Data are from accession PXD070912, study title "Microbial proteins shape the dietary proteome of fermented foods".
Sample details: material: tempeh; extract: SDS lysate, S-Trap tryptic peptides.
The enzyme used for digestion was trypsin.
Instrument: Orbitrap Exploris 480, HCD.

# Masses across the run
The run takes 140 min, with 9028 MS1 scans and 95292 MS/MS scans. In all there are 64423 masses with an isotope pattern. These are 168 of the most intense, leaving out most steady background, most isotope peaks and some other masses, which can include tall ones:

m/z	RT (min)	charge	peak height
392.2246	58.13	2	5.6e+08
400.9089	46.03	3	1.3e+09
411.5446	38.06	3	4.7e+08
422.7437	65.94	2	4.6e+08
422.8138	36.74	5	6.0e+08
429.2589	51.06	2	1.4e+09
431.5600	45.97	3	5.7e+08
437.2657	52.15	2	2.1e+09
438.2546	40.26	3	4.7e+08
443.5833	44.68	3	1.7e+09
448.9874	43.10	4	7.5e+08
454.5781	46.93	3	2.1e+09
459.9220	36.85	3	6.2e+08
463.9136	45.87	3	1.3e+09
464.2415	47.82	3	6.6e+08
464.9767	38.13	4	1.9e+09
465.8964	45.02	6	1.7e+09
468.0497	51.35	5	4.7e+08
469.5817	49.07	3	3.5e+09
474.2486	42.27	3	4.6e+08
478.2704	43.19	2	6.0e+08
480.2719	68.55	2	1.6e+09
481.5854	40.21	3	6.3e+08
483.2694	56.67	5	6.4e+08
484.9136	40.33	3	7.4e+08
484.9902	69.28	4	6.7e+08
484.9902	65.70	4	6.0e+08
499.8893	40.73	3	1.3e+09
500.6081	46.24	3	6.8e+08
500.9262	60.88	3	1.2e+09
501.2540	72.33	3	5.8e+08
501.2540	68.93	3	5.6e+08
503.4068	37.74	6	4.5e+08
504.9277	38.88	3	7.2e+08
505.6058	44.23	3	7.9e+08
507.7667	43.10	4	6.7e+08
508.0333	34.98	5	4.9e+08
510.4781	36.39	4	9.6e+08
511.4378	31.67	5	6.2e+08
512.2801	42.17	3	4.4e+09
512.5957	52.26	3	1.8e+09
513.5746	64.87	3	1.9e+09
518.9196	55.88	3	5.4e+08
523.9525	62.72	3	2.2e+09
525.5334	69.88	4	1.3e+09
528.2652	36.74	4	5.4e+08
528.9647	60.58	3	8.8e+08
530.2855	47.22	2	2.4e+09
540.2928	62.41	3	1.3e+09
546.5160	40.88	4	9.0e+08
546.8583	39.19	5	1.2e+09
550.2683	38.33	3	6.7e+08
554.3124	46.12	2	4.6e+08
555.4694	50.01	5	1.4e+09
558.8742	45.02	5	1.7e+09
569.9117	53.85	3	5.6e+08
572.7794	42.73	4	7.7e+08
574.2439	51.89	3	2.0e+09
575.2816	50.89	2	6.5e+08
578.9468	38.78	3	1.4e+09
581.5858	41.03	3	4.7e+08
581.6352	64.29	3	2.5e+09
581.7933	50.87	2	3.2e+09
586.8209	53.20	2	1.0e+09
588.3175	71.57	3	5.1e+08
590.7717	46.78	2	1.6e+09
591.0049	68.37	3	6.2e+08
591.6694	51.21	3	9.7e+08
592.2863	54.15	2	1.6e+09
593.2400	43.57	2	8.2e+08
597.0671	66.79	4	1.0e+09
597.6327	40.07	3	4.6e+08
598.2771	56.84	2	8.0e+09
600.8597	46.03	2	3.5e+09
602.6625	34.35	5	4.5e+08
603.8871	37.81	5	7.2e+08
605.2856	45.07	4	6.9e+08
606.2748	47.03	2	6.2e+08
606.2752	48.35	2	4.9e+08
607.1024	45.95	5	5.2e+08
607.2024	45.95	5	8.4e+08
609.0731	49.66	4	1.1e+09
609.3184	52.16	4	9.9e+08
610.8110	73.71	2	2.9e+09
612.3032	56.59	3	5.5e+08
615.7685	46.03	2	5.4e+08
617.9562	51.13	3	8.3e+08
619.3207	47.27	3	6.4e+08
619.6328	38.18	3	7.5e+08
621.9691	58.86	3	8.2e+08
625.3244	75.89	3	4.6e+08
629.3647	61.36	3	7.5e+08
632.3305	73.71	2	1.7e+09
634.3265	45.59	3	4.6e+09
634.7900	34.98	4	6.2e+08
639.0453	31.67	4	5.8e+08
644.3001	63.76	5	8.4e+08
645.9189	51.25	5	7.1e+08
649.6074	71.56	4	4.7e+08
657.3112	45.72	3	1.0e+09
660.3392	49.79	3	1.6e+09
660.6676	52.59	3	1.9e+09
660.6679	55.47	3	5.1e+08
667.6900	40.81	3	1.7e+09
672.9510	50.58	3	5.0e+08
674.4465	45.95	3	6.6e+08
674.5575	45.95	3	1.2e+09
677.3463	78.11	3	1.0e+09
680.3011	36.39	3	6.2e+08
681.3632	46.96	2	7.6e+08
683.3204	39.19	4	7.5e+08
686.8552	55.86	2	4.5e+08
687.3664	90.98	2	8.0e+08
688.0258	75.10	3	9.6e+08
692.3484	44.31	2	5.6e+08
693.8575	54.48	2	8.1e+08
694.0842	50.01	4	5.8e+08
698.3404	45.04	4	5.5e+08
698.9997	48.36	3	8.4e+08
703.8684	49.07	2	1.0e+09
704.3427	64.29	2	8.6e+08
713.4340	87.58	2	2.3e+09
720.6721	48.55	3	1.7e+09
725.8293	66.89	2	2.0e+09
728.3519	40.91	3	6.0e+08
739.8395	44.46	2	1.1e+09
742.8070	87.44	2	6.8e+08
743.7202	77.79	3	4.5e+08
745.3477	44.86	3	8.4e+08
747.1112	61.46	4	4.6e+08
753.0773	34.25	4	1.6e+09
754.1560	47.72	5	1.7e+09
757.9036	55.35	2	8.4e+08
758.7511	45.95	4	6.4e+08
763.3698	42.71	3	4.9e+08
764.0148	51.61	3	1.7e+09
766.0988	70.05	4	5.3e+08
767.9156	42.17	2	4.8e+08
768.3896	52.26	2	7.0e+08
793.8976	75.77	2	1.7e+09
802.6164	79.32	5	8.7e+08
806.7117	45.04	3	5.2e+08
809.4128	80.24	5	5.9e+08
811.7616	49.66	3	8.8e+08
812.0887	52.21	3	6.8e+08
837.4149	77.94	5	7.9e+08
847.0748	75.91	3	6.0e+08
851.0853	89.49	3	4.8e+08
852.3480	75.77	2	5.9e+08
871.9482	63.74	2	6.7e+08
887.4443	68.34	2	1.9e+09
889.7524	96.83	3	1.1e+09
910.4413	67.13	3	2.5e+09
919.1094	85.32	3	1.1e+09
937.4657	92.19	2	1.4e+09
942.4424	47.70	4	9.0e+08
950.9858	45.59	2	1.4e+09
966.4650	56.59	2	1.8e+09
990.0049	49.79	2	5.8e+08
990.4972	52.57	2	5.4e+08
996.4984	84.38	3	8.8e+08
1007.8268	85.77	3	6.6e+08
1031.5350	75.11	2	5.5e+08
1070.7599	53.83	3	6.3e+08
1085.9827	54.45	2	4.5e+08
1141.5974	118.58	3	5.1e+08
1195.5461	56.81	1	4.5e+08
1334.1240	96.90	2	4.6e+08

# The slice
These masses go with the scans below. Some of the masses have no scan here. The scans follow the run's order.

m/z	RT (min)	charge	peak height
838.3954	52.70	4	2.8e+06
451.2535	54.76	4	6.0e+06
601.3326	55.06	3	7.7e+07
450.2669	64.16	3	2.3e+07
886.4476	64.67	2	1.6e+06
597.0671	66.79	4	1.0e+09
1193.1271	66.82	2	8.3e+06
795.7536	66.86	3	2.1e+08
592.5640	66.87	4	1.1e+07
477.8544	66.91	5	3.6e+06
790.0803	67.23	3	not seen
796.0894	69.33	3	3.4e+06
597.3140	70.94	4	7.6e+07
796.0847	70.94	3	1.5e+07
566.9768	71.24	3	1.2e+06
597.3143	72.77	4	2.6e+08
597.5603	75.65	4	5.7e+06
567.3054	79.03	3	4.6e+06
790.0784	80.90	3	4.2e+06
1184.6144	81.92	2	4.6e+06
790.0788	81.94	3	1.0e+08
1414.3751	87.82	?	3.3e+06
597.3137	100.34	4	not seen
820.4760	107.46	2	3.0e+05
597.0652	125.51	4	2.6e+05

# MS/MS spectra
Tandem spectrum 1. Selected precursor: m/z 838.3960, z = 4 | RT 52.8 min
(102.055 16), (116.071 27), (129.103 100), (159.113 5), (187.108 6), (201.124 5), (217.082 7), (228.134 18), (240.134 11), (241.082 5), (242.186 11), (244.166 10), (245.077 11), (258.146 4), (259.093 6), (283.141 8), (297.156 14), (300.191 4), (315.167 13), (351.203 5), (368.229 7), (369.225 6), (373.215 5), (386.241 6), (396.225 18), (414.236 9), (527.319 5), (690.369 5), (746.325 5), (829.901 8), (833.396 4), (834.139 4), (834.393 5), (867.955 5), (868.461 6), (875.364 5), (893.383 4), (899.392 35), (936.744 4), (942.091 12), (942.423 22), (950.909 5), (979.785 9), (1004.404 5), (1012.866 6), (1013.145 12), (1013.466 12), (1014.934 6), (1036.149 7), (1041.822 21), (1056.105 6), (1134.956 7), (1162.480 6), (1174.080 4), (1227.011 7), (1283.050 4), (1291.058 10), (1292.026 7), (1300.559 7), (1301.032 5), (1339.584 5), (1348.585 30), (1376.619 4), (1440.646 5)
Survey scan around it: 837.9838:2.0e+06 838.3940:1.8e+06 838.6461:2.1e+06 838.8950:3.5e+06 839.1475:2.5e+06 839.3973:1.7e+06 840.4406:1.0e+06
Putative peptide: GGLSVIKPPTDEQQQRPQEEEEEEEDEKP
Reliability: 0.99
Also possible: none
Fragment assignments:
102.055,E immonium
116.071,y(1)
187.108,y(3)++
201.124,internal LS
217.082,internal TD
228.134,b(3)
240.134,internal EK-H2O
241.082,internal EE-H2O
242.186,internal IK
244.166,y(2)
245.077,internal DE
258.146,internal EK
259.093,internal EE
297.156,b(4)-H2O
300.191,internal LSV
315.167,b(4)
368.229,b(8)-NH3++
373.215,y(3)
386.241,a(5)
396.225,b(5)-H2O
414.236,b(5)
527.319,b(6)
746.325,y(6)
834.139,p-NH3++++
834.393,p-NH3++++ isotope
867.955,b(16)++
868.461,b(16)++ isotope
875.364,y(7)
899.392,y(22)+++
942.091,y(23)+++
942.423,y(23)+++ isotope
950.909,y(15)++
979.785,y(24)+++
1004.404,y(8)
1014.934,y(16)++
1041.822,y(26)+++
1134.956,y(18)-NH3++
1174.080,b(21)++
1291.058,y(21)-H2O++
1339.584,y(22)-H2O++
1348.585,y(22)++

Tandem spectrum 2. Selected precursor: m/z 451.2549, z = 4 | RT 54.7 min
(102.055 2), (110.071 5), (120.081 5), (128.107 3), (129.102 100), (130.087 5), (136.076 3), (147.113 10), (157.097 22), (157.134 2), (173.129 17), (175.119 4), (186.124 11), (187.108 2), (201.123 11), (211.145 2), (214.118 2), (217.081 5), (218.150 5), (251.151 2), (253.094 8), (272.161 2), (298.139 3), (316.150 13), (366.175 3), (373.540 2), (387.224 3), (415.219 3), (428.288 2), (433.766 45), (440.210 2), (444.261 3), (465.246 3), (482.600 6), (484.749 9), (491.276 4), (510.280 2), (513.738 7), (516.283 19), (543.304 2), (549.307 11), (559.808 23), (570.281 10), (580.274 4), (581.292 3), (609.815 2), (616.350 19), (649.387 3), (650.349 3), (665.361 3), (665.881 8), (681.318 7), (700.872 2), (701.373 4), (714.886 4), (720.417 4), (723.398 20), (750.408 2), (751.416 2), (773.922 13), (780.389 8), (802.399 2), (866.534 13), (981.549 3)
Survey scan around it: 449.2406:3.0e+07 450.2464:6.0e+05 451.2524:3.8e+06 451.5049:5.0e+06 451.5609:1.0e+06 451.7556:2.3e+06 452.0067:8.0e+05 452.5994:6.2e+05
Putative peptide: GVVTDVIHDPGRGAPLAK
Reliability: 0.99
Also possible: none
Fragment assignments:
110.071,H immonium
129.102,a(2)
130.087,y(1)-NH3
147.113,y(1)
157.097,b(2)
201.123,y(2)-NH3
211.145,internal PL
217.081,internal TD
218.150,y(2)
251.151,internal IH
253.094,internal HD
298.139,internal VTD-H2O
316.150,internal VTD
366.175,internal IHD
373.540,y(11)+++
415.219,internal VVTD
428.288,y(4)
433.766,y(9)++
444.261,y(13)+++
465.246,internal DVIH
482.600,y(14)+++
491.276,y(10)++
516.283,y(15)+++
549.307,y(16)+++
559.808,y(11)++
616.350,y(12)++
665.881,y(13)++
714.886,y(14)-NH3++
723.398,y(14)++
773.922,y(15)++
981.549,y(10)

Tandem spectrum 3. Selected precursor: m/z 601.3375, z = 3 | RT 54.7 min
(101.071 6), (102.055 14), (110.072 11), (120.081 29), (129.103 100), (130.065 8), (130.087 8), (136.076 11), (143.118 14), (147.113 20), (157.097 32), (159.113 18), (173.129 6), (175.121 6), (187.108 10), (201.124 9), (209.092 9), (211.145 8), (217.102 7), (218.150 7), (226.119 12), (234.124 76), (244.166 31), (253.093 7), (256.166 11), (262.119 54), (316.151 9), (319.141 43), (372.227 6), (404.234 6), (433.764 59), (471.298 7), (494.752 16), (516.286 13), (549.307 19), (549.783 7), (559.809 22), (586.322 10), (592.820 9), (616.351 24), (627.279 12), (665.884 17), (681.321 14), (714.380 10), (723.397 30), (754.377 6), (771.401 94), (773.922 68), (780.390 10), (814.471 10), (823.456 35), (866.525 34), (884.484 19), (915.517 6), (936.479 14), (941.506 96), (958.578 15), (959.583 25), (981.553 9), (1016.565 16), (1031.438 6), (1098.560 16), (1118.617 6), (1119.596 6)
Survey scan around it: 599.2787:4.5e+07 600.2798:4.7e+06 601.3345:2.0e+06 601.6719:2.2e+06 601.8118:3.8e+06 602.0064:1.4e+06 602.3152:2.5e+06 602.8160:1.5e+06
Same neutral mass as scan 2, at another charge and at about the same time. Recurring here: scan 2's y(10), y(11)++, y(12)++, y(13)++, y(14)++, y(15)++, y(15)+++ and y(16)+++.
Putative peptide: GVVTDVIHDPGRGAPLAK
Reliability: 0.99
Also possible: none
Fragment assignments:
110.072,H immonium
129.103,a(2)
130.087,y(1)-NH3
147.113,y(1)
157.097,b(2)
201.124,y(2)-NH3
218.150,y(2)
226.119,internal GAP
256.166,b(3)
316.151,internal VTD
433.764,y(9)++
516.286,y(15)+++
549.307,y(16)+++
559.809,y(11)++
616.351,y(12)++
665.884,y(13)++
723.397,y(14)++
773.922,y(15)++
823.456,y(16)++
866.525,y(9)
936.479,b(9)
981.553,y(10)
1118.617,y(11)

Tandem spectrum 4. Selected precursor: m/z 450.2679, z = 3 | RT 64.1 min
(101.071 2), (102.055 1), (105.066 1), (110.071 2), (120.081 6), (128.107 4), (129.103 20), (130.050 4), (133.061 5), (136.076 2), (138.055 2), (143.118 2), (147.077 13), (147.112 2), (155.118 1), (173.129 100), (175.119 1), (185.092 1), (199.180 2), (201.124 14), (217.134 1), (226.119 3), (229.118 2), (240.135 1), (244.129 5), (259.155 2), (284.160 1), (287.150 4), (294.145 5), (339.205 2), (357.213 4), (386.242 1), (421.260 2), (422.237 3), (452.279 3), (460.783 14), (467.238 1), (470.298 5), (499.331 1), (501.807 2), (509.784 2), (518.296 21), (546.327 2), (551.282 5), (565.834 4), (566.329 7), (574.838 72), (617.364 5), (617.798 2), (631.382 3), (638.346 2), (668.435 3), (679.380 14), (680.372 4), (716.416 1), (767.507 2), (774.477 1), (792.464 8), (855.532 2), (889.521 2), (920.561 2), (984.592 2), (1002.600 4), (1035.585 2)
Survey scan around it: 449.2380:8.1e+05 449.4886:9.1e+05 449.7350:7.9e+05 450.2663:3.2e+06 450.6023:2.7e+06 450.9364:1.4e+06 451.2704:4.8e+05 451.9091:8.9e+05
Putative peptide: SIIDKIKEKFQ
Reliability: 0.99
Also possible: none
Fragment assignments:
101.071,Q immonium
102.055,E immonium
120.081,F immonium
130.050,y(1)-NH3
147.077,y(1)
173.129,a(2)
201.124,b(2)
229.118,internal ID
244.129,internal DK
294.145,y(2)
357.213,internal IDK
386.242,internal KEK
421.260,y(10)+++
422.237,y(3)
460.783,y(7)++
470.298,internal IIDK
509.784,y(8)-NH3++
518.296,y(8)++
551.282,y(4)
565.834,y(9)-H2O++
566.329,y(9)-NH3++
574.838,y(9)++
631.382,y(10)++
679.380,y(5)
792.464,y(6)
920.561,y(7)
1035.585,y(8)

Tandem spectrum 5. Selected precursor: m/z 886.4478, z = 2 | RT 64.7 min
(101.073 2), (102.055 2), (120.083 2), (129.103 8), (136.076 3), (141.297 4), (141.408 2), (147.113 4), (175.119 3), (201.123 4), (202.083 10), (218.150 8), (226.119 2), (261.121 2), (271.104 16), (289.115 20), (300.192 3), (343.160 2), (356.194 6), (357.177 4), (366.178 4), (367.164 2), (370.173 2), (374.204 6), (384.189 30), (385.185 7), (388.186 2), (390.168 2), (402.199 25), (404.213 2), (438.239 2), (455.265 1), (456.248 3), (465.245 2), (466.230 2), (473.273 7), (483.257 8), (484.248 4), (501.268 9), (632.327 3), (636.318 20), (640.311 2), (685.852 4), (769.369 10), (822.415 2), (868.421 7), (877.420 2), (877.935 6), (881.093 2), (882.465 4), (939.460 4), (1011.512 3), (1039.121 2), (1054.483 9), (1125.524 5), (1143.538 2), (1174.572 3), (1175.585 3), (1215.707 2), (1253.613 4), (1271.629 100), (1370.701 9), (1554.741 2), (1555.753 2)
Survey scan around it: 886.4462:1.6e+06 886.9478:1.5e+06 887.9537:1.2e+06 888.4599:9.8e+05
Putative peptide: SNSLVPYELHEVADAK
Reliability: 0.99
Also possible: none
Fragment assignments:
102.055,E immonium
129.103,y(1)-H2O
136.076,Y immonium
147.113,y(1)
201.123,y(2)-NH3
202.083,b(2)
218.150,y(2)
261.121,a(3)
271.104,b(3)-H2O
289.115,b(3)
300.192,internal SLV
357.177,internal VADA
366.178,internal HEV
374.204,a(4)
384.189,b(4)-H2O
390.168,internal PYE
402.199,b(4)
404.213,y(4)
473.273,a(5)
483.257,b(5)-H2O
501.268,b(5)
632.327,y(6)
636.318,y(11)++
640.311,internal PYELH
685.852,y(12)++
877.935,p-NH3++
882.465,y(8)
1011.512,y(9)
1174.572,y(10)
1175.585,y(10) isotope
1253.613,y(11)-H2O
1271.629,y(11)
1370.701,y(12)
1554.741,b(14)
1555.753,b(14) isotope

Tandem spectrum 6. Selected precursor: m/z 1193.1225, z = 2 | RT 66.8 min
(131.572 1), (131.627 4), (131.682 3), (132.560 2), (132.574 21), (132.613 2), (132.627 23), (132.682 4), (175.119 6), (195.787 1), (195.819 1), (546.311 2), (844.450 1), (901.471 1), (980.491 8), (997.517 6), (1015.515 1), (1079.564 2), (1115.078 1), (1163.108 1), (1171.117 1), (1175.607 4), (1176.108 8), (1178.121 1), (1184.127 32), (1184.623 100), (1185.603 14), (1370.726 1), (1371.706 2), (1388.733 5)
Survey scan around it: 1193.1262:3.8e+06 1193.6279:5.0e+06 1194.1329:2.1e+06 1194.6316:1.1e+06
Putative peptide: QVKNNNPFSFLVPPQESQRR
Reliability: 0.90
Also possible: none
Fragment assignments:
175.119,y(1)
546.311,y(4)
844.450,y(14)++
901.471,y(15)++
980.491,y(8)-NH3
997.517,y(8)
1015.515,y(17)++
1079.564,y(18)++
1184.127,p-H2O++
1184.623,p-NH3++
1370.726,b(12)-H2O
1371.706,b(12)-NH3
1388.733,b(12)

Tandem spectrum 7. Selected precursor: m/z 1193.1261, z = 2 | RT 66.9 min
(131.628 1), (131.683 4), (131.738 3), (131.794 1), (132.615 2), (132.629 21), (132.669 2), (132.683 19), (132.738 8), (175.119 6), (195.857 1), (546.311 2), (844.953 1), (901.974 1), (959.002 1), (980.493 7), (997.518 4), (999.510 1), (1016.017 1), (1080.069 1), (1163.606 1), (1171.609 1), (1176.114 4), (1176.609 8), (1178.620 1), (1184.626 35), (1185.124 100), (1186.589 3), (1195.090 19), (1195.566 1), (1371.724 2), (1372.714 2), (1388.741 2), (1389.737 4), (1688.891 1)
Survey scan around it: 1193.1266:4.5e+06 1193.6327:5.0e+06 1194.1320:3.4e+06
The same precursor as scan 6 and at about the same time. The peaks in common include that scan's b(12), y(1), y(4) and y(8).
Putative peptide: QVKNNNPFSFLVPPQESQRR
Reliability: 0.60
Also possible: none
Fragment assignments:
175.119,y(1)
546.311,y(4)
980.493,y(8)-NH3
997.518,y(8)
1184.626,p-NH3++
1371.724,b(12)-NH3
1388.741,b(12)

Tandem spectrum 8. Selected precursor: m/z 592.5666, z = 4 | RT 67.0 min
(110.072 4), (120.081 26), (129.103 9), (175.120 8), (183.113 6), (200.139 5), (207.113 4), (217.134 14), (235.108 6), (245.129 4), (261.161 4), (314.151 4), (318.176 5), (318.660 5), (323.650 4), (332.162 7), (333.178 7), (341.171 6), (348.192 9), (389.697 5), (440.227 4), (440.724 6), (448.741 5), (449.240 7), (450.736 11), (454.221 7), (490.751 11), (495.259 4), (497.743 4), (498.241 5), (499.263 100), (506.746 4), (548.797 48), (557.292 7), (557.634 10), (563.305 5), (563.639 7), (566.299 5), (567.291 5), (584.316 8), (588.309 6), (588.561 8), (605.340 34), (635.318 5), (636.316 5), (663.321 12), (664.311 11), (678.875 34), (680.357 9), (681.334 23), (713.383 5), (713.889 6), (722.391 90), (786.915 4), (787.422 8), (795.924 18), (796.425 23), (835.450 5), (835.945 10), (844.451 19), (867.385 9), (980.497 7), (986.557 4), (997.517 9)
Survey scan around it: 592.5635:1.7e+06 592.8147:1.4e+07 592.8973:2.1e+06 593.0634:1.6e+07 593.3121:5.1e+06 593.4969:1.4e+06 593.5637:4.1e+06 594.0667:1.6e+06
Putative peptide: unidentified

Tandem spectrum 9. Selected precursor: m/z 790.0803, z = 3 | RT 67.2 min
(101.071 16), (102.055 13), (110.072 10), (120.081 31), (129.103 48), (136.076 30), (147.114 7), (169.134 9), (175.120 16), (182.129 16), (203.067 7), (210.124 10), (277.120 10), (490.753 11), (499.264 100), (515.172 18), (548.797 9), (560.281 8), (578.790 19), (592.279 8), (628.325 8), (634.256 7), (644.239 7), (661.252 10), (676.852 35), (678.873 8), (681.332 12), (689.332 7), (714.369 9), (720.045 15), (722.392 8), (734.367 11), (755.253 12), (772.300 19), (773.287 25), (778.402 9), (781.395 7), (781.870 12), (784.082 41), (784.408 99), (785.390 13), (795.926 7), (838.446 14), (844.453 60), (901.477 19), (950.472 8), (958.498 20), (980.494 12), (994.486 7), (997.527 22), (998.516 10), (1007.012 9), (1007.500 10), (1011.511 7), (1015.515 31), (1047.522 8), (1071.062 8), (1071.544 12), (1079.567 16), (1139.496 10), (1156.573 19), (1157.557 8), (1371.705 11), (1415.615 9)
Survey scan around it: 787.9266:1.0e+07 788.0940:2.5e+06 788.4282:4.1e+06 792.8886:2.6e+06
Relative to scan 6, the neutral mass is about 17.01 Da lighter. The peaks in common include scan 6's y(1), y(8), y(14)++, y(15)++, y(17)++ and y(18)++. Moved by the same mass: that scan's b(12) to 1371.705.
Putative peptide: [Gln->pyro-Glu]-QVKNNNPFSFLVPPQESQRR
Reliability: 0.99
Also possible: none
Fragment assignments:
101.071,Q immonium
102.055,E immonium
120.081,F immonium
175.120,y(1)
490.753,y(8)-NH3++
499.264,y(8)++
548.797,y(9)++
678.873,y(11)++
681.332,b(6)
720.045,y(18)+++
722.392,y(12)++
784.082,p-H2O+++
784.408,p-NH3+++
795.926,y(13)++
838.446,b(15)-H2O++
844.453,y(14)++
901.477,y(15)++
958.498,y(16)++
980.494,y(8)-NH3
994.486,b(9)-H2O
997.527,y(8)
1007.012,y(17)-NH3++
1015.515,y(17)++
1071.062,y(18)-NH3++
1079.567,y(18)++
1371.705,b(12)

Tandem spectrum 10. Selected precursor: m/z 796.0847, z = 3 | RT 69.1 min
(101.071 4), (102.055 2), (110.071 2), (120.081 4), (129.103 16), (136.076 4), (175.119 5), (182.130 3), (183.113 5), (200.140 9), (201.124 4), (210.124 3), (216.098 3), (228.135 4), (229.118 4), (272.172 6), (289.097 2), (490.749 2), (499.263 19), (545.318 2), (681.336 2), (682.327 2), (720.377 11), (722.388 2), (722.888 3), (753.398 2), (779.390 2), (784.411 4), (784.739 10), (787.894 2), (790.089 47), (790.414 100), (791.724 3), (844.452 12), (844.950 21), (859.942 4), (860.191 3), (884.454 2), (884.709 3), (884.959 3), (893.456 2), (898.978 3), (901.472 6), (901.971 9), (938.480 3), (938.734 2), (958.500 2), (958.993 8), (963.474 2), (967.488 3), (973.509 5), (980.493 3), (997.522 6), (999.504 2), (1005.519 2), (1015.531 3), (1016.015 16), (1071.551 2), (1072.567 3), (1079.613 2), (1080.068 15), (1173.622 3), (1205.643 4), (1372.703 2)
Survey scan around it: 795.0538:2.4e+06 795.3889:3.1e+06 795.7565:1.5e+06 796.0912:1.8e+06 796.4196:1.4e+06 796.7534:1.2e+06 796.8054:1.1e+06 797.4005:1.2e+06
Putative peptide: QVKNN[Deamidated]NPFSFLVPPQESQRR
Reliability: 0.35
Also possible: QVKN[Deamidated]NNPFSFLVPPQESQRR, 0.30; QVKNNN[Deamidated]PFSFLVPPQESQRR, 0.20
Fragment assignments (top candidate):
101.071,a(1)
102.055,E immonium
120.081,F immonium
175.119,y(1)
200.140,a(2)
210.124,b(2)-H2O
216.098,internal SQ
228.135,b(2)
490.749,y(8)-NH3++
499.263,y(8)++
681.336,b(6)-H2O
682.327,b(6)-NH3
720.377,y(18)+++
722.388,y(12)++
722.888,y(12)++ isotope
753.398,y(19)+++
790.089,p-H2O+++
790.414,p-NH3+++
844.452,y(14)++
844.950,y(14)++ isotope
901.472,y(15)++
901.971,y(15)++ isotope
958.993,y(16)++
980.493,y(8)-NH3
997.522,y(8)
1016.015,y(17)++
1071.551,y(18)-NH3++
1080.068,y(18)++
1372.703,b(12)-NH3

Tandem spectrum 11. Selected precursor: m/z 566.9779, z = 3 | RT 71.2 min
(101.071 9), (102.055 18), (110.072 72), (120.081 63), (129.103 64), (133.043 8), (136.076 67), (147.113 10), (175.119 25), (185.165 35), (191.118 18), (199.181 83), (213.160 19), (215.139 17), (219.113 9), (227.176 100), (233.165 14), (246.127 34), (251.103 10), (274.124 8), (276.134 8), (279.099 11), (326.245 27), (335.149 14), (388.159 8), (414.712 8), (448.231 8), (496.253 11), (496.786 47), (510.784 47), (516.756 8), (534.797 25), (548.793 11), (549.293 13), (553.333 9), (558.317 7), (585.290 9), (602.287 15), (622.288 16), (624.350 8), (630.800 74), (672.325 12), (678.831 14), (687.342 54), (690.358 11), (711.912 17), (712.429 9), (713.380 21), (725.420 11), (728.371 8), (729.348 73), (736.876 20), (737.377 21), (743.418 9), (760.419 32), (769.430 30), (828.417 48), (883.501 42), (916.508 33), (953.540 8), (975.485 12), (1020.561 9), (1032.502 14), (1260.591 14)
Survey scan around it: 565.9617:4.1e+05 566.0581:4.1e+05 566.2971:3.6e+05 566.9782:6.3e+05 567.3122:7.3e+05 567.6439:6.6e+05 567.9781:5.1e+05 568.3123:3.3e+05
Putative peptide: LLVLGGNGFVGSHIC[Carbamidomethyl]R
Reliability: 0.99
Also possible: none
Fragment assignments:
110.072,H immonium
120.081,F immonium
133.043,C(cam) immonium
175.119,y(1)
185.165,internal LV-CO
199.181,a(2)
213.160,internal LV
227.176,b(2)
246.127,internal IC[Carbamidomethyl]-CO
274.124,internal IC[Carbamidomethyl]
326.245,b(3)
335.149,y(2)
414.712,y(7)++
448.231,y(3)
516.756,y(9)++
585.290,y(4)
602.287,y(11)++
622.288,y(12)-NH3++
630.800,y(12)++
672.325,y(5)
678.831,y(13)-NH3++
687.342,y(13)++
729.348,y(6)
736.876,y(14)++
737.377,y(14)++ isotope
828.417,y(7)
953.540,b(10)-NH3
975.485,y(8)
1032.502,y(9)
1260.591,y(12)

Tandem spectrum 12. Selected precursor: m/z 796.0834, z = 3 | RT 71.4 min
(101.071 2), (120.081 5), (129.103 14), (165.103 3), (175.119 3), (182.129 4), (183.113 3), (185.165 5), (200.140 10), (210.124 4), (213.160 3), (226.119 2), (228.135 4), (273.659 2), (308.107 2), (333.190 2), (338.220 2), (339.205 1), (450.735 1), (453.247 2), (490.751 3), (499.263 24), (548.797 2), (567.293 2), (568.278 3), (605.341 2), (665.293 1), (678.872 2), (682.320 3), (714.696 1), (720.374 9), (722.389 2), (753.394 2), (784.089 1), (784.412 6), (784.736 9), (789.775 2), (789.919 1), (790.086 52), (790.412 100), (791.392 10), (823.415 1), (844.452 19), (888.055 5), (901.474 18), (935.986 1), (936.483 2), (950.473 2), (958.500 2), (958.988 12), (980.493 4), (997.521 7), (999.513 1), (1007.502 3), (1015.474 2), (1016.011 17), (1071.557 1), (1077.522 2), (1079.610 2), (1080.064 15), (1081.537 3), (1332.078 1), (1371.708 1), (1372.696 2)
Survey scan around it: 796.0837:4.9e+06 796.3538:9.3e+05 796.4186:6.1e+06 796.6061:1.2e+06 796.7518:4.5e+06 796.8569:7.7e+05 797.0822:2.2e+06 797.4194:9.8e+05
Compared with scan 6, the neutral mass is about 1.00 Da heavier. Shared peaks include that scan's y(1), y(8), y(14)++ and y(15)++. Shifted by that mass, divided by the ion's charge: scan 6's y(17)++ to 1016.011, y(18)++ to 1080.064.
Putative peptide: QVKNN[Deamidated]NPFSFLVPPQESQRR
Reliability: 0.85
Also possible: QVKN[Deamidated]NNPFSFLVPPQESQRR, 0.10
Fragment assignments (top candidate):
101.071,a(1)
120.081,F immonium
175.119,y(1)
185.165,internal LV-CO
200.140,a(2)
210.124,b(2)-H2O
213.160,internal LV
226.119,internal PQ
228.135,b(2)
273.659,y(4)++
338.220,b(3)-H2O
339.205,b(3)-NH3
450.735,y(7)++
453.247,b(4)-NH3
490.751,y(8)-NH3++
499.263,y(8)++
548.797,y(9)++
567.293,b(5)-H2O
568.278,b(5)-NH3
605.341,y(10)++
678.872,y(11)++
682.320,b(6)-NH3
720.374,y(18)+++
722.389,y(12)++
753.394,y(19)+++
790.086,p-H2O+++
790.412,p-NH3+++
844.452,y(14)++
901.474,y(15)++
950.473,y(16)-NH3++
958.988,y(16)++
980.493,y(8)-NH3
997.521,y(8)
1007.502,y(17)-NH3++
1016.011,y(17)++
1080.064,y(18)++
1371.708,b(12)-H2O
1372.696,b(12)-NH3

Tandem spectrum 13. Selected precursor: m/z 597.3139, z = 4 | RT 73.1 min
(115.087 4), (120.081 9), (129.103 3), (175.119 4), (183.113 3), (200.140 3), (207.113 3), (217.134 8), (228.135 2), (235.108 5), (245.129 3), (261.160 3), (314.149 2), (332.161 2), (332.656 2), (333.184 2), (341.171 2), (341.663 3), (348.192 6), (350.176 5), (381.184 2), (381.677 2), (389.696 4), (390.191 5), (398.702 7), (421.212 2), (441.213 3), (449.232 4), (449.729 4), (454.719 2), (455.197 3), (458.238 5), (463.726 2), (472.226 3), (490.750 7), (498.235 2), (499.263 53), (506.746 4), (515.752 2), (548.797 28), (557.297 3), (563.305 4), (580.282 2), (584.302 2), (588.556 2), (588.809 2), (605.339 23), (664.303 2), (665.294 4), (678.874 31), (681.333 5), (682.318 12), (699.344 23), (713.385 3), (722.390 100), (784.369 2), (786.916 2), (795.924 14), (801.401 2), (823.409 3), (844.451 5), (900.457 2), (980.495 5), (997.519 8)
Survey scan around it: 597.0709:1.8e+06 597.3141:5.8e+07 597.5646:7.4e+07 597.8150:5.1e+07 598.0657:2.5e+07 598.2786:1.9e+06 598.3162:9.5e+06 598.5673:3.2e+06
Putative peptide: QVKN[Deamidated]NNPFSFLVPPQESQRR
Reliability: 0.45
Also possible: QVKNNN[Deamidated]PFSFLVPPQESQRR, 0.30; QVKNN[Deamidated]NPFSFLVPPQESQRR, 0.25
Fragment assignments (top candidate):
120.081,F immonium
175.119,y(1)
200.140,a(2)
207.113,internal FS-CO
217.134,internal PF-CO
228.135,b(2)
235.108,internal FS
245.129,internal PF
261.160,internal FL
314.149,internal PFS-H2O
332.161,internal PFS
341.171,b(6)-H2O++
341.663,b(6)-NH3++
348.192,internal SFL
350.176,b(6)++
389.696,b(7)-H2O++
390.191,b(7)-NH3++
398.702,b(7)++
463.726,b(8)-NH3++
490.750,y(8)-NH3++
499.263,y(8)++
506.746,b(9)-H2O++
515.752,b(9)++
548.797,y(9)++
563.305,y(14)+++
580.282,b(10)-H2O++
605.339,y(10)++
678.874,y(11)++
681.333,b(6)-H2O
682.318,b(6)-NH3
699.344,b(6)
713.385,y(12)-H2O++
722.390,y(12)++
786.916,y(13)-H2O++
795.924,y(13)++
844.451,y(14)++
980.495,y(8)-NH3
997.519,y(8)

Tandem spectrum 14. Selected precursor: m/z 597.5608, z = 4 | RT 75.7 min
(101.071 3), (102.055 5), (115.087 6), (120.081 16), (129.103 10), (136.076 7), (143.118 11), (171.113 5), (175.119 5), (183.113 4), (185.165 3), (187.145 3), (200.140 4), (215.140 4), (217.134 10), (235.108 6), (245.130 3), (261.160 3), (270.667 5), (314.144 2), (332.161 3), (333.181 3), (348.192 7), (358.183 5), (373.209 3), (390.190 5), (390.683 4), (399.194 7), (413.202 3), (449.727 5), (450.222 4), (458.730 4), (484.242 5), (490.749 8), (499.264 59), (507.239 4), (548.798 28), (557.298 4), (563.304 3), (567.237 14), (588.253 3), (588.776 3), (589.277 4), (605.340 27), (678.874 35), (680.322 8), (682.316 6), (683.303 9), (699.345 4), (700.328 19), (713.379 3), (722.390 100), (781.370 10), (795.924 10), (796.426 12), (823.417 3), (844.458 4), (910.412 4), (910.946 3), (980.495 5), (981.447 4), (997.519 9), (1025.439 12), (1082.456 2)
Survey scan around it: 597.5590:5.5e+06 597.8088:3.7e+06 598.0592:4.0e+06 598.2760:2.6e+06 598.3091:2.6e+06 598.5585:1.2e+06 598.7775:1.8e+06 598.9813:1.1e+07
Putative peptide: QVKN[Deamidated]NN[Deamidated]PFSFLVPPQESQRR
Reliability: 0.25
Also possible: QVKN[Deamidated]N[Deamidated]NPFSFLVPPQESQRR, 0.20; QVKNN[Deamidated]N[Deamidated]PFSFLVPPQESQRR, 0.20; Q[Deamidated]VKN[Deamidated]NNPFSFLVPPQESQRR, 0.10
Fragment assignments (top candidate):
101.071,a(1)
102.055,E immonium
120.081,F immonium
175.119,y(1)
200.140,a(2)
217.134,internal PF-CO
235.108,internal FS
245.130,internal PF
261.160,internal FL
332.161,internal PFS
333.181,y(8)+++
348.192,internal SFL
390.190,b(7)-H2O++
390.683,b(7)-NH3++
399.194,b(7)++
490.749,y(8)-NH3++
499.264,y(8)++
507.239,b(9)-H2O++
548.798,y(9)++
563.304,y(14)+++
605.340,y(10)++
678.874,y(11)++
682.316,b(6)-H2O
683.303,b(6)-NH3
700.328,b(6)
713.379,y(12)-H2O++
722.390,y(12)++
795.924,y(13)++
796.426,y(13)++ isotope
844.458,y(14)++
980.495,y(8)-NH3
997.519,y(8)

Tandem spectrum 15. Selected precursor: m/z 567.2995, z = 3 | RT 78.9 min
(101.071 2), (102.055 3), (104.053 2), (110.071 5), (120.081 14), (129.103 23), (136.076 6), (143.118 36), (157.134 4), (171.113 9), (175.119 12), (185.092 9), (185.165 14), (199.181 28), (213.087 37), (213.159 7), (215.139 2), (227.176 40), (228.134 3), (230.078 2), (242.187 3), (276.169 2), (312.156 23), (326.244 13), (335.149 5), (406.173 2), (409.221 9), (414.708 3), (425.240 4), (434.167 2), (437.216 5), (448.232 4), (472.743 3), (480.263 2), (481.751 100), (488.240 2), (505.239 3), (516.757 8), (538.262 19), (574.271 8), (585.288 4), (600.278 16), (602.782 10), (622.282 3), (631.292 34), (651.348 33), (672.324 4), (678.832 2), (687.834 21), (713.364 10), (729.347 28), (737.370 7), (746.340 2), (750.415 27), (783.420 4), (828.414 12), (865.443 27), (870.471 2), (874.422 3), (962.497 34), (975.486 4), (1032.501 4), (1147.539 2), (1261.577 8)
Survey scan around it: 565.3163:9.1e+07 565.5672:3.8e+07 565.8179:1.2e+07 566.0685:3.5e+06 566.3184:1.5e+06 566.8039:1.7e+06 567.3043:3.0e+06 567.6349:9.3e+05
Compared with scan 11, the neutral mass is about 0.96 Da heavier. The peaks in common include that scan's y(4), y(5), y(6), y(7), y(7)++, y(8), y(9) and y(9)++. Shifted by that mass, divided by the ion's charge: that scan's y(11)++ to 602.782, y(12) to 1261.577, y(12)++ to 631.292, y(13)++ to 687.834, y(14)++ to 737.370.
Putative peptide: LLVLGGN[Deamidated]GFVGSHIC[Carbamidomethyl]R
Reliability: 0.90
Also possible: none
Fragment assignments:
110.071,H immonium
120.081,F immonium
175.119,y(1)
199.181,a(2)
227.176,b(2)
228.134,internal LGG
230.078,internal GGN[Deamidated]
326.244,b(3)
335.149,y(2)
414.708,y(7)++
448.232,y(3)
488.240,y(8)++
516.757,y(9)++
574.271,y(10)++
585.288,y(4)
602.782,y(11)++
622.282,y(12)-H2O++
631.292,y(12)++
672.324,y(5)
678.832,y(13)-H2O++
687.834,y(13)++
729.347,y(6)
737.370,y(14)++
828.414,y(7)
975.486,y(8)
1032.501,y(9)
1147.539,y(10)
1261.577,y(12)

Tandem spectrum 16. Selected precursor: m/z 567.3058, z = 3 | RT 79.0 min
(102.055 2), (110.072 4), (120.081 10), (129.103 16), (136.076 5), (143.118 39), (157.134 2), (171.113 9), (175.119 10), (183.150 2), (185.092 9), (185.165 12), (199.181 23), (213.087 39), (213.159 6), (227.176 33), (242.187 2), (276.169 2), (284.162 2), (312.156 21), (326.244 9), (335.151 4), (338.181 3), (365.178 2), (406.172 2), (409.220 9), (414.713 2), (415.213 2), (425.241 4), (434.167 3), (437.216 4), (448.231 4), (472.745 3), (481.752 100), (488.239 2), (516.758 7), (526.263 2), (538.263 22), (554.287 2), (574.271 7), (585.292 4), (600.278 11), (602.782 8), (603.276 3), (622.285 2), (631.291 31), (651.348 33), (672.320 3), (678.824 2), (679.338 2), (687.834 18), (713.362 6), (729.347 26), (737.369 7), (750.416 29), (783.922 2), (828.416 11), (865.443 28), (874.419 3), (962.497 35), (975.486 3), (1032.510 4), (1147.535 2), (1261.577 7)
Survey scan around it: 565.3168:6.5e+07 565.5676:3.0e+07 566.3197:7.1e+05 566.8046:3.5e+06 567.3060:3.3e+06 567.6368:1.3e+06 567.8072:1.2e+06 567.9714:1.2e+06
Same precursor as scan 15 and at about the same time. Shared peaks include that scan's y(9)++, y(10), y(10)++, y(11)++, y(12), y(12)++, y(13)++ and y(14)++.
Putative peptide: LLVLGGN[Deamidated]GFVGSHIC[Carbamidomethyl]R
Reliability: 0.99
Also possible: none
Fragment assignments:
110.072,H immonium
120.081,F immonium
175.119,y(1)
199.181,a(2)
227.176,b(2)
326.244,b(3)
335.151,y(2)
338.181,internal SHI
365.178,y(6)++
414.713,y(7)++
448.231,y(3)
516.758,y(9)++
574.271,y(10)++
585.292,y(4)
602.782,y(11)++
622.285,y(12)-H2O++
631.291,y(12)++
672.320,y(5)
678.824,y(13)-H2O++
687.834,y(13)++
729.347,y(6)
737.369,y(14)++
828.416,y(7)
975.486,y(8)
1032.510,y(9)
1147.535,y(10)
1261.577,y(12)

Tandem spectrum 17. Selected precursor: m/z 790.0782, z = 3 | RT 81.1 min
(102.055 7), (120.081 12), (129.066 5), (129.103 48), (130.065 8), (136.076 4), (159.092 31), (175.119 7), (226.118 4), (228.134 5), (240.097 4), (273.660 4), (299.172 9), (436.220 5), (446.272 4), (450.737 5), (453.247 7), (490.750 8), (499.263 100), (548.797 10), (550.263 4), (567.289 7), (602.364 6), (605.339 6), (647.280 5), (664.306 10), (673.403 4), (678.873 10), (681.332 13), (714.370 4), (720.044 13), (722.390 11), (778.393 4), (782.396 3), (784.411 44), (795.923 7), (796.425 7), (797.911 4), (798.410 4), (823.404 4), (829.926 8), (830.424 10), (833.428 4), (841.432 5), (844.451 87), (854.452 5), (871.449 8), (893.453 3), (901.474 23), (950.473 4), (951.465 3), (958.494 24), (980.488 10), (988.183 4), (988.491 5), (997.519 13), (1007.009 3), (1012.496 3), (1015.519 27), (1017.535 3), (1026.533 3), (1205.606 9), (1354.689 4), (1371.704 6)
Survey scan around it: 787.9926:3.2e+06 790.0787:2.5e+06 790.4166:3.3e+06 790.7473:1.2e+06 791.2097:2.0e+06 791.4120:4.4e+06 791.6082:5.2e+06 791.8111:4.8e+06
Same precursor as scan 9, but 14 min later. Shared peaks include scan 9's y(11)++, y(12)++, y(13)++, y(14)++, y(15)++, y(16)++, y(17)++ and y(18)+++.
Putative peptide: [Gln->pyro-Glu]-QVKNNNPFSFLVPPQESQRR
Reliability: 0.99
Also possible: none
Fragment assignments:
102.055,E immonium
120.081,F immonium
175.119,y(1)
226.118,internal PQ
273.660,y(4)++
436.220,b(4)-NH3
450.737,y(7)++
453.247,b(4)
490.750,y(8)-NH3++
499.263,y(8)++
548.797,y(9)++
550.263,b(5)-NH3
567.289,b(5)
605.339,y(10)++
664.306,b(6)-NH3
678.873,y(11)++
681.332,b(6)
720.044,y(18)+++
722.390,y(12)++
795.923,y(13)++
796.425,y(13)++ isotope
844.451,y(14)++
901.474,y(15)++
958.494,y(16)++
980.488,y(8)-NH3
997.519,y(8)
1007.009,y(17)-NH3++
1015.519,y(17)++
1354.689,b(12)-NH3
1371.704,b(12)

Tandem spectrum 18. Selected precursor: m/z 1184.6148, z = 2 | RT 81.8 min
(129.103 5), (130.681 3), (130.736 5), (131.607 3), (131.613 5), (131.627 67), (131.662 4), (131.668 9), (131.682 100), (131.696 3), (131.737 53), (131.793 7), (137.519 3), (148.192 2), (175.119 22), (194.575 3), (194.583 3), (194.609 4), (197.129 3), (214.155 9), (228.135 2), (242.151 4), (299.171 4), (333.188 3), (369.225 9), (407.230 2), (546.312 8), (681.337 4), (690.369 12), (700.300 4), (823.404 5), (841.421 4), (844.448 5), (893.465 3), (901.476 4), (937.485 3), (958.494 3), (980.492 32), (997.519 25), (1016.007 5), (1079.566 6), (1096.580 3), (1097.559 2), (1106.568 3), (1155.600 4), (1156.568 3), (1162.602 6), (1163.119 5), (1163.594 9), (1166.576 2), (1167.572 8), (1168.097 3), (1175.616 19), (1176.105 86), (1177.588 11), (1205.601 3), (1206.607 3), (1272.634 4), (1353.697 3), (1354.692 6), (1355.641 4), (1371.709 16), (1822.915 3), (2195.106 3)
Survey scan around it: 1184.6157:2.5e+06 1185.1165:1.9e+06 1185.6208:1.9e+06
The same neutral mass as scan 17, in a different charge state. The peaks in common include scan 17's b(6), b(12), y(1), y(8), y(14)++, y(15)++ and y(16)++.
Putative peptide: [Gln->pyro-Glu]-QVKNNNPFSFLVPPQESQRR
Reliability: 0.90
Also possible: none
Fragment assignments:
175.119,y(1)
546.312,y(4)
681.337,b(6)
844.448,y(14)++
901.476,y(15)++
958.494,y(16)++
980.492,y(8)-NH3
997.519,y(8)
1079.566,y(18)++
1096.580,y(9)
1097.559,b(19)++
1175.616,p-H2O++
1176.105,p-NH3++
1272.634,b(11)
1353.697,b(12)-H2O
1354.692,b(12)-NH3
1371.709,b(12)
1822.915,b(16)

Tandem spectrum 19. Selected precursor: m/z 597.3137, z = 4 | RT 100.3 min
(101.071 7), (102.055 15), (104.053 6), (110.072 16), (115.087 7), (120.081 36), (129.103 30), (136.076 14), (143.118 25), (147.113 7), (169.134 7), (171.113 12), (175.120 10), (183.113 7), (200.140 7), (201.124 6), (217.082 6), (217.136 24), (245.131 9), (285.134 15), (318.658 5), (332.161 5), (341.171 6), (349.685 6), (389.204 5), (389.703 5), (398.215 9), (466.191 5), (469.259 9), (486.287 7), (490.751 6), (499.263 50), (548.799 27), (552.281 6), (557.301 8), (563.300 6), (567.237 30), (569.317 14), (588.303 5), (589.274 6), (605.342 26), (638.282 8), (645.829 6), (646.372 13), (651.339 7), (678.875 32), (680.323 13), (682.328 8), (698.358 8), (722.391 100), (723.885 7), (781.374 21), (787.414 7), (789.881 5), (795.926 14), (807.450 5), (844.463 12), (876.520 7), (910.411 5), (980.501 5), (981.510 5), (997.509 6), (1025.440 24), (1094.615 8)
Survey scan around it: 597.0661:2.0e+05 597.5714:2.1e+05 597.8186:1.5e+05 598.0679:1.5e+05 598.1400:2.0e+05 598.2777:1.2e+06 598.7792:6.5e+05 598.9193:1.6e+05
Putative peptide: QVKN[Deamidated]NNPFSFLVPPQESQRR
Reliability: 0.30
Also possible: QVKNN[Deamidated]NPFSFLVPPQESQRR, 0.20; QVKNNN[Deamidated]PFSFLVPPQESQRR, 0.15; QVKNNNPFSFLVPPQESQRR via the M+1 peak, 0.10
Fragment assignments (top candidate):
101.071,a(1)
102.055,E immonium
120.081,F immonium
175.120,y(1)
200.140,a(2)
217.082,internal ES
217.136,internal PF-CO
245.131,internal PF
332.161,internal PFS
341.171,b(6)-H2O++
490.751,y(8)-NH3++
499.263,y(8)++
548.799,y(9)++
563.300,y(14)+++
605.342,y(10)++
645.829,b(11)++
678.875,y(11)++
722.391,y(12)++
787.414,y(13)-NH3++
795.926,y(13)++
844.463,y(14)++
980.501,y(8)-NH3
981.510,y(8)-NH3 isotope
997.509,y(8)

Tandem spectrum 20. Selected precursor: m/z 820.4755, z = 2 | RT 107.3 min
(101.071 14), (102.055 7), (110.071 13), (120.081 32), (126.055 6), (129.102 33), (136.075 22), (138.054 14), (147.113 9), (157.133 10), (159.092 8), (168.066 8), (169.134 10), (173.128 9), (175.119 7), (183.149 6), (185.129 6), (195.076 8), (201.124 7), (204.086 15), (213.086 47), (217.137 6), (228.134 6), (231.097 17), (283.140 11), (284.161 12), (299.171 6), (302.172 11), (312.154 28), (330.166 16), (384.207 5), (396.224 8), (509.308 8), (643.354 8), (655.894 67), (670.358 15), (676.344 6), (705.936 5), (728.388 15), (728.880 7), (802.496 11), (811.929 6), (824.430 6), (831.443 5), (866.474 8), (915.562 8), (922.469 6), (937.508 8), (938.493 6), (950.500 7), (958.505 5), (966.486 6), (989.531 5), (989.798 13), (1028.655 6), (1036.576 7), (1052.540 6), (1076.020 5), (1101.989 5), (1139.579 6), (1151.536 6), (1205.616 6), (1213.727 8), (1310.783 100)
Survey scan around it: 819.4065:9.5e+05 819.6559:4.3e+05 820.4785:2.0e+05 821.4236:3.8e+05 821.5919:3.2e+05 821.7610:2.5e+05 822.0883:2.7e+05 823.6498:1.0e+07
Putative peptide: [Acetyl]-STVPGQLIWEIVKK
Reliability: 0.99
Also possible: none
Fragment assignments:
101.071,Q immonium
102.055,a(1)
129.102,y(1)-H2O
147.113,y(1)
159.092,W immonium
173.128,internal TV-CO
201.124,internal TV
213.086,b(2)-H2O
231.097,b(2)
283.140,internal PGQ
299.171,internal GQL
302.172,a(3)
312.154,b(3)-H2O
330.166,b(3)
396.224,internal PGQL
509.308,internal PGQLI
655.894,y(11)++
915.562,y(7)
1028.655,y(8)
1213.727,y(10)
1310.783,y(11)

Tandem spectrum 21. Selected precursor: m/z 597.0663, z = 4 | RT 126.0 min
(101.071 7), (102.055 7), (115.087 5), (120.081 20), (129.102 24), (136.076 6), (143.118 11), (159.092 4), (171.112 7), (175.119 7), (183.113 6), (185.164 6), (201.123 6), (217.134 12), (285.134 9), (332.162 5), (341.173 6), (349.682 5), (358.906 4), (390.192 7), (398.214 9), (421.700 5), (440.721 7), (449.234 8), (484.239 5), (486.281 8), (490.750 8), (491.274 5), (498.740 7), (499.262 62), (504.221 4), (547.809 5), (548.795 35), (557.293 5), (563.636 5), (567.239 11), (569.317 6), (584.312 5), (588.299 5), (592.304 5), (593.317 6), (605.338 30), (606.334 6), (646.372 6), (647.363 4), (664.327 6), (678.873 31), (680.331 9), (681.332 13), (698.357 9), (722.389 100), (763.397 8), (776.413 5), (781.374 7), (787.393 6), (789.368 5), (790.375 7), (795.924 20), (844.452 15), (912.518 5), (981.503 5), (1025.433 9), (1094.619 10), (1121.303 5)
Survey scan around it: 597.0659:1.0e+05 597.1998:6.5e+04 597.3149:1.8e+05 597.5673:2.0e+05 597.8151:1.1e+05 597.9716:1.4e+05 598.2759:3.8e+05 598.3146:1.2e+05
Relative to scan 12, the neutral mass is about 0.99 Da lighter. The peaks in common include that scan's y(1), y(8)++, y(9)++, y(10)++, y(11)++, y(12)++ and y(14)++.
Putative peptide: QVKNNNPFSFLVPPQESQRR
Reliability: 0.90
Also possible: none
Fragment assignments:
101.071,a(1)
102.055,E immonium
120.081,F immonium
175.119,y(1)
332.162,internal PFS
341.173,b(6)-NH3++
349.682,b(6)++
490.750,y(8)-NH3++
499.262,y(8)++
548.795,y(9)++
584.312,b(5)
605.338,y(10)++
678.873,y(11)++
681.332,b(6)-NH3
698.357,b(6)
722.389,y(12)++
795.924,y(13)++
844.452,y(14)++

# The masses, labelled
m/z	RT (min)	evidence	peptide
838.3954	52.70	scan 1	GGLSVIKPPTDEQQQRPQEEEEEEEDEKP
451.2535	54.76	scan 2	GVVTDVIHDPGRGAPLAK
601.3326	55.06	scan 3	GVVTDVIHDPGRGAPLAK
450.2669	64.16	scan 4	SIIDKIKEKFQ
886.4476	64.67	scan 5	SNSLVPYELHEVADAK
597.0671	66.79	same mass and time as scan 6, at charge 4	QVKNNNPFSFLVPPQESQRR
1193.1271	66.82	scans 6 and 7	QVKNNNPFSFLVPPQESQRR
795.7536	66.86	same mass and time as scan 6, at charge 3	QVKNNNPFSFLVPPQESQRR
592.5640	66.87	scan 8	unknown
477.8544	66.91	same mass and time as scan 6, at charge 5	QVKNNNPFSFLVPPQESQRR
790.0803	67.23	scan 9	[Gln->pyro-Glu]-QVKNNNPFSFLVPPQESQRR
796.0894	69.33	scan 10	QVKNN[Deamidated]NPFSFLVPPQESQRR (site uncertain)
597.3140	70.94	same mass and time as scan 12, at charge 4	QVKNN[Deamidated]NPFSFLVPPQESQRR (site uncertain)
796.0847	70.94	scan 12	QVKNN[Deamidated]NPFSFLVPPQESQRR (site uncertain)
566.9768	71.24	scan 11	LLVLGGNGFVGSHIC[Carbamidomethyl]R
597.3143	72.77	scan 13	QVKN[Deamidated]NNPFSFLVPPQESQRR (site uncertain)
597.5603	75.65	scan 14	QVKN[Deamidated]NN[Deamidated]PFSFLVPPQESQRR (only a guess)
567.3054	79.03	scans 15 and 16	LLVLGGN[Deamidated]GFVGSHIC[Carbamidomethyl]R
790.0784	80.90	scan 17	[Gln->pyro-Glu]-QVKNNNPFSFLVPPQESQRR
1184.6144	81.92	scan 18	[Gln->pyro-Glu]-QVKNNNPFSFLVPPQESQRR
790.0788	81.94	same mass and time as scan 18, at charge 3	[Gln->pyro-Glu]-QVKNNNPFSFLVPPQESQRR
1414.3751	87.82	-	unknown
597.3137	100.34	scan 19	QVKN[Deamidated]NNPFSFLVPPQESQRR (only a guess)
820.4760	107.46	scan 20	[Acetyl]-STVPGQLIWEIVKK
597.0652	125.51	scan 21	QVKNNNPFSFLVPPQESQRR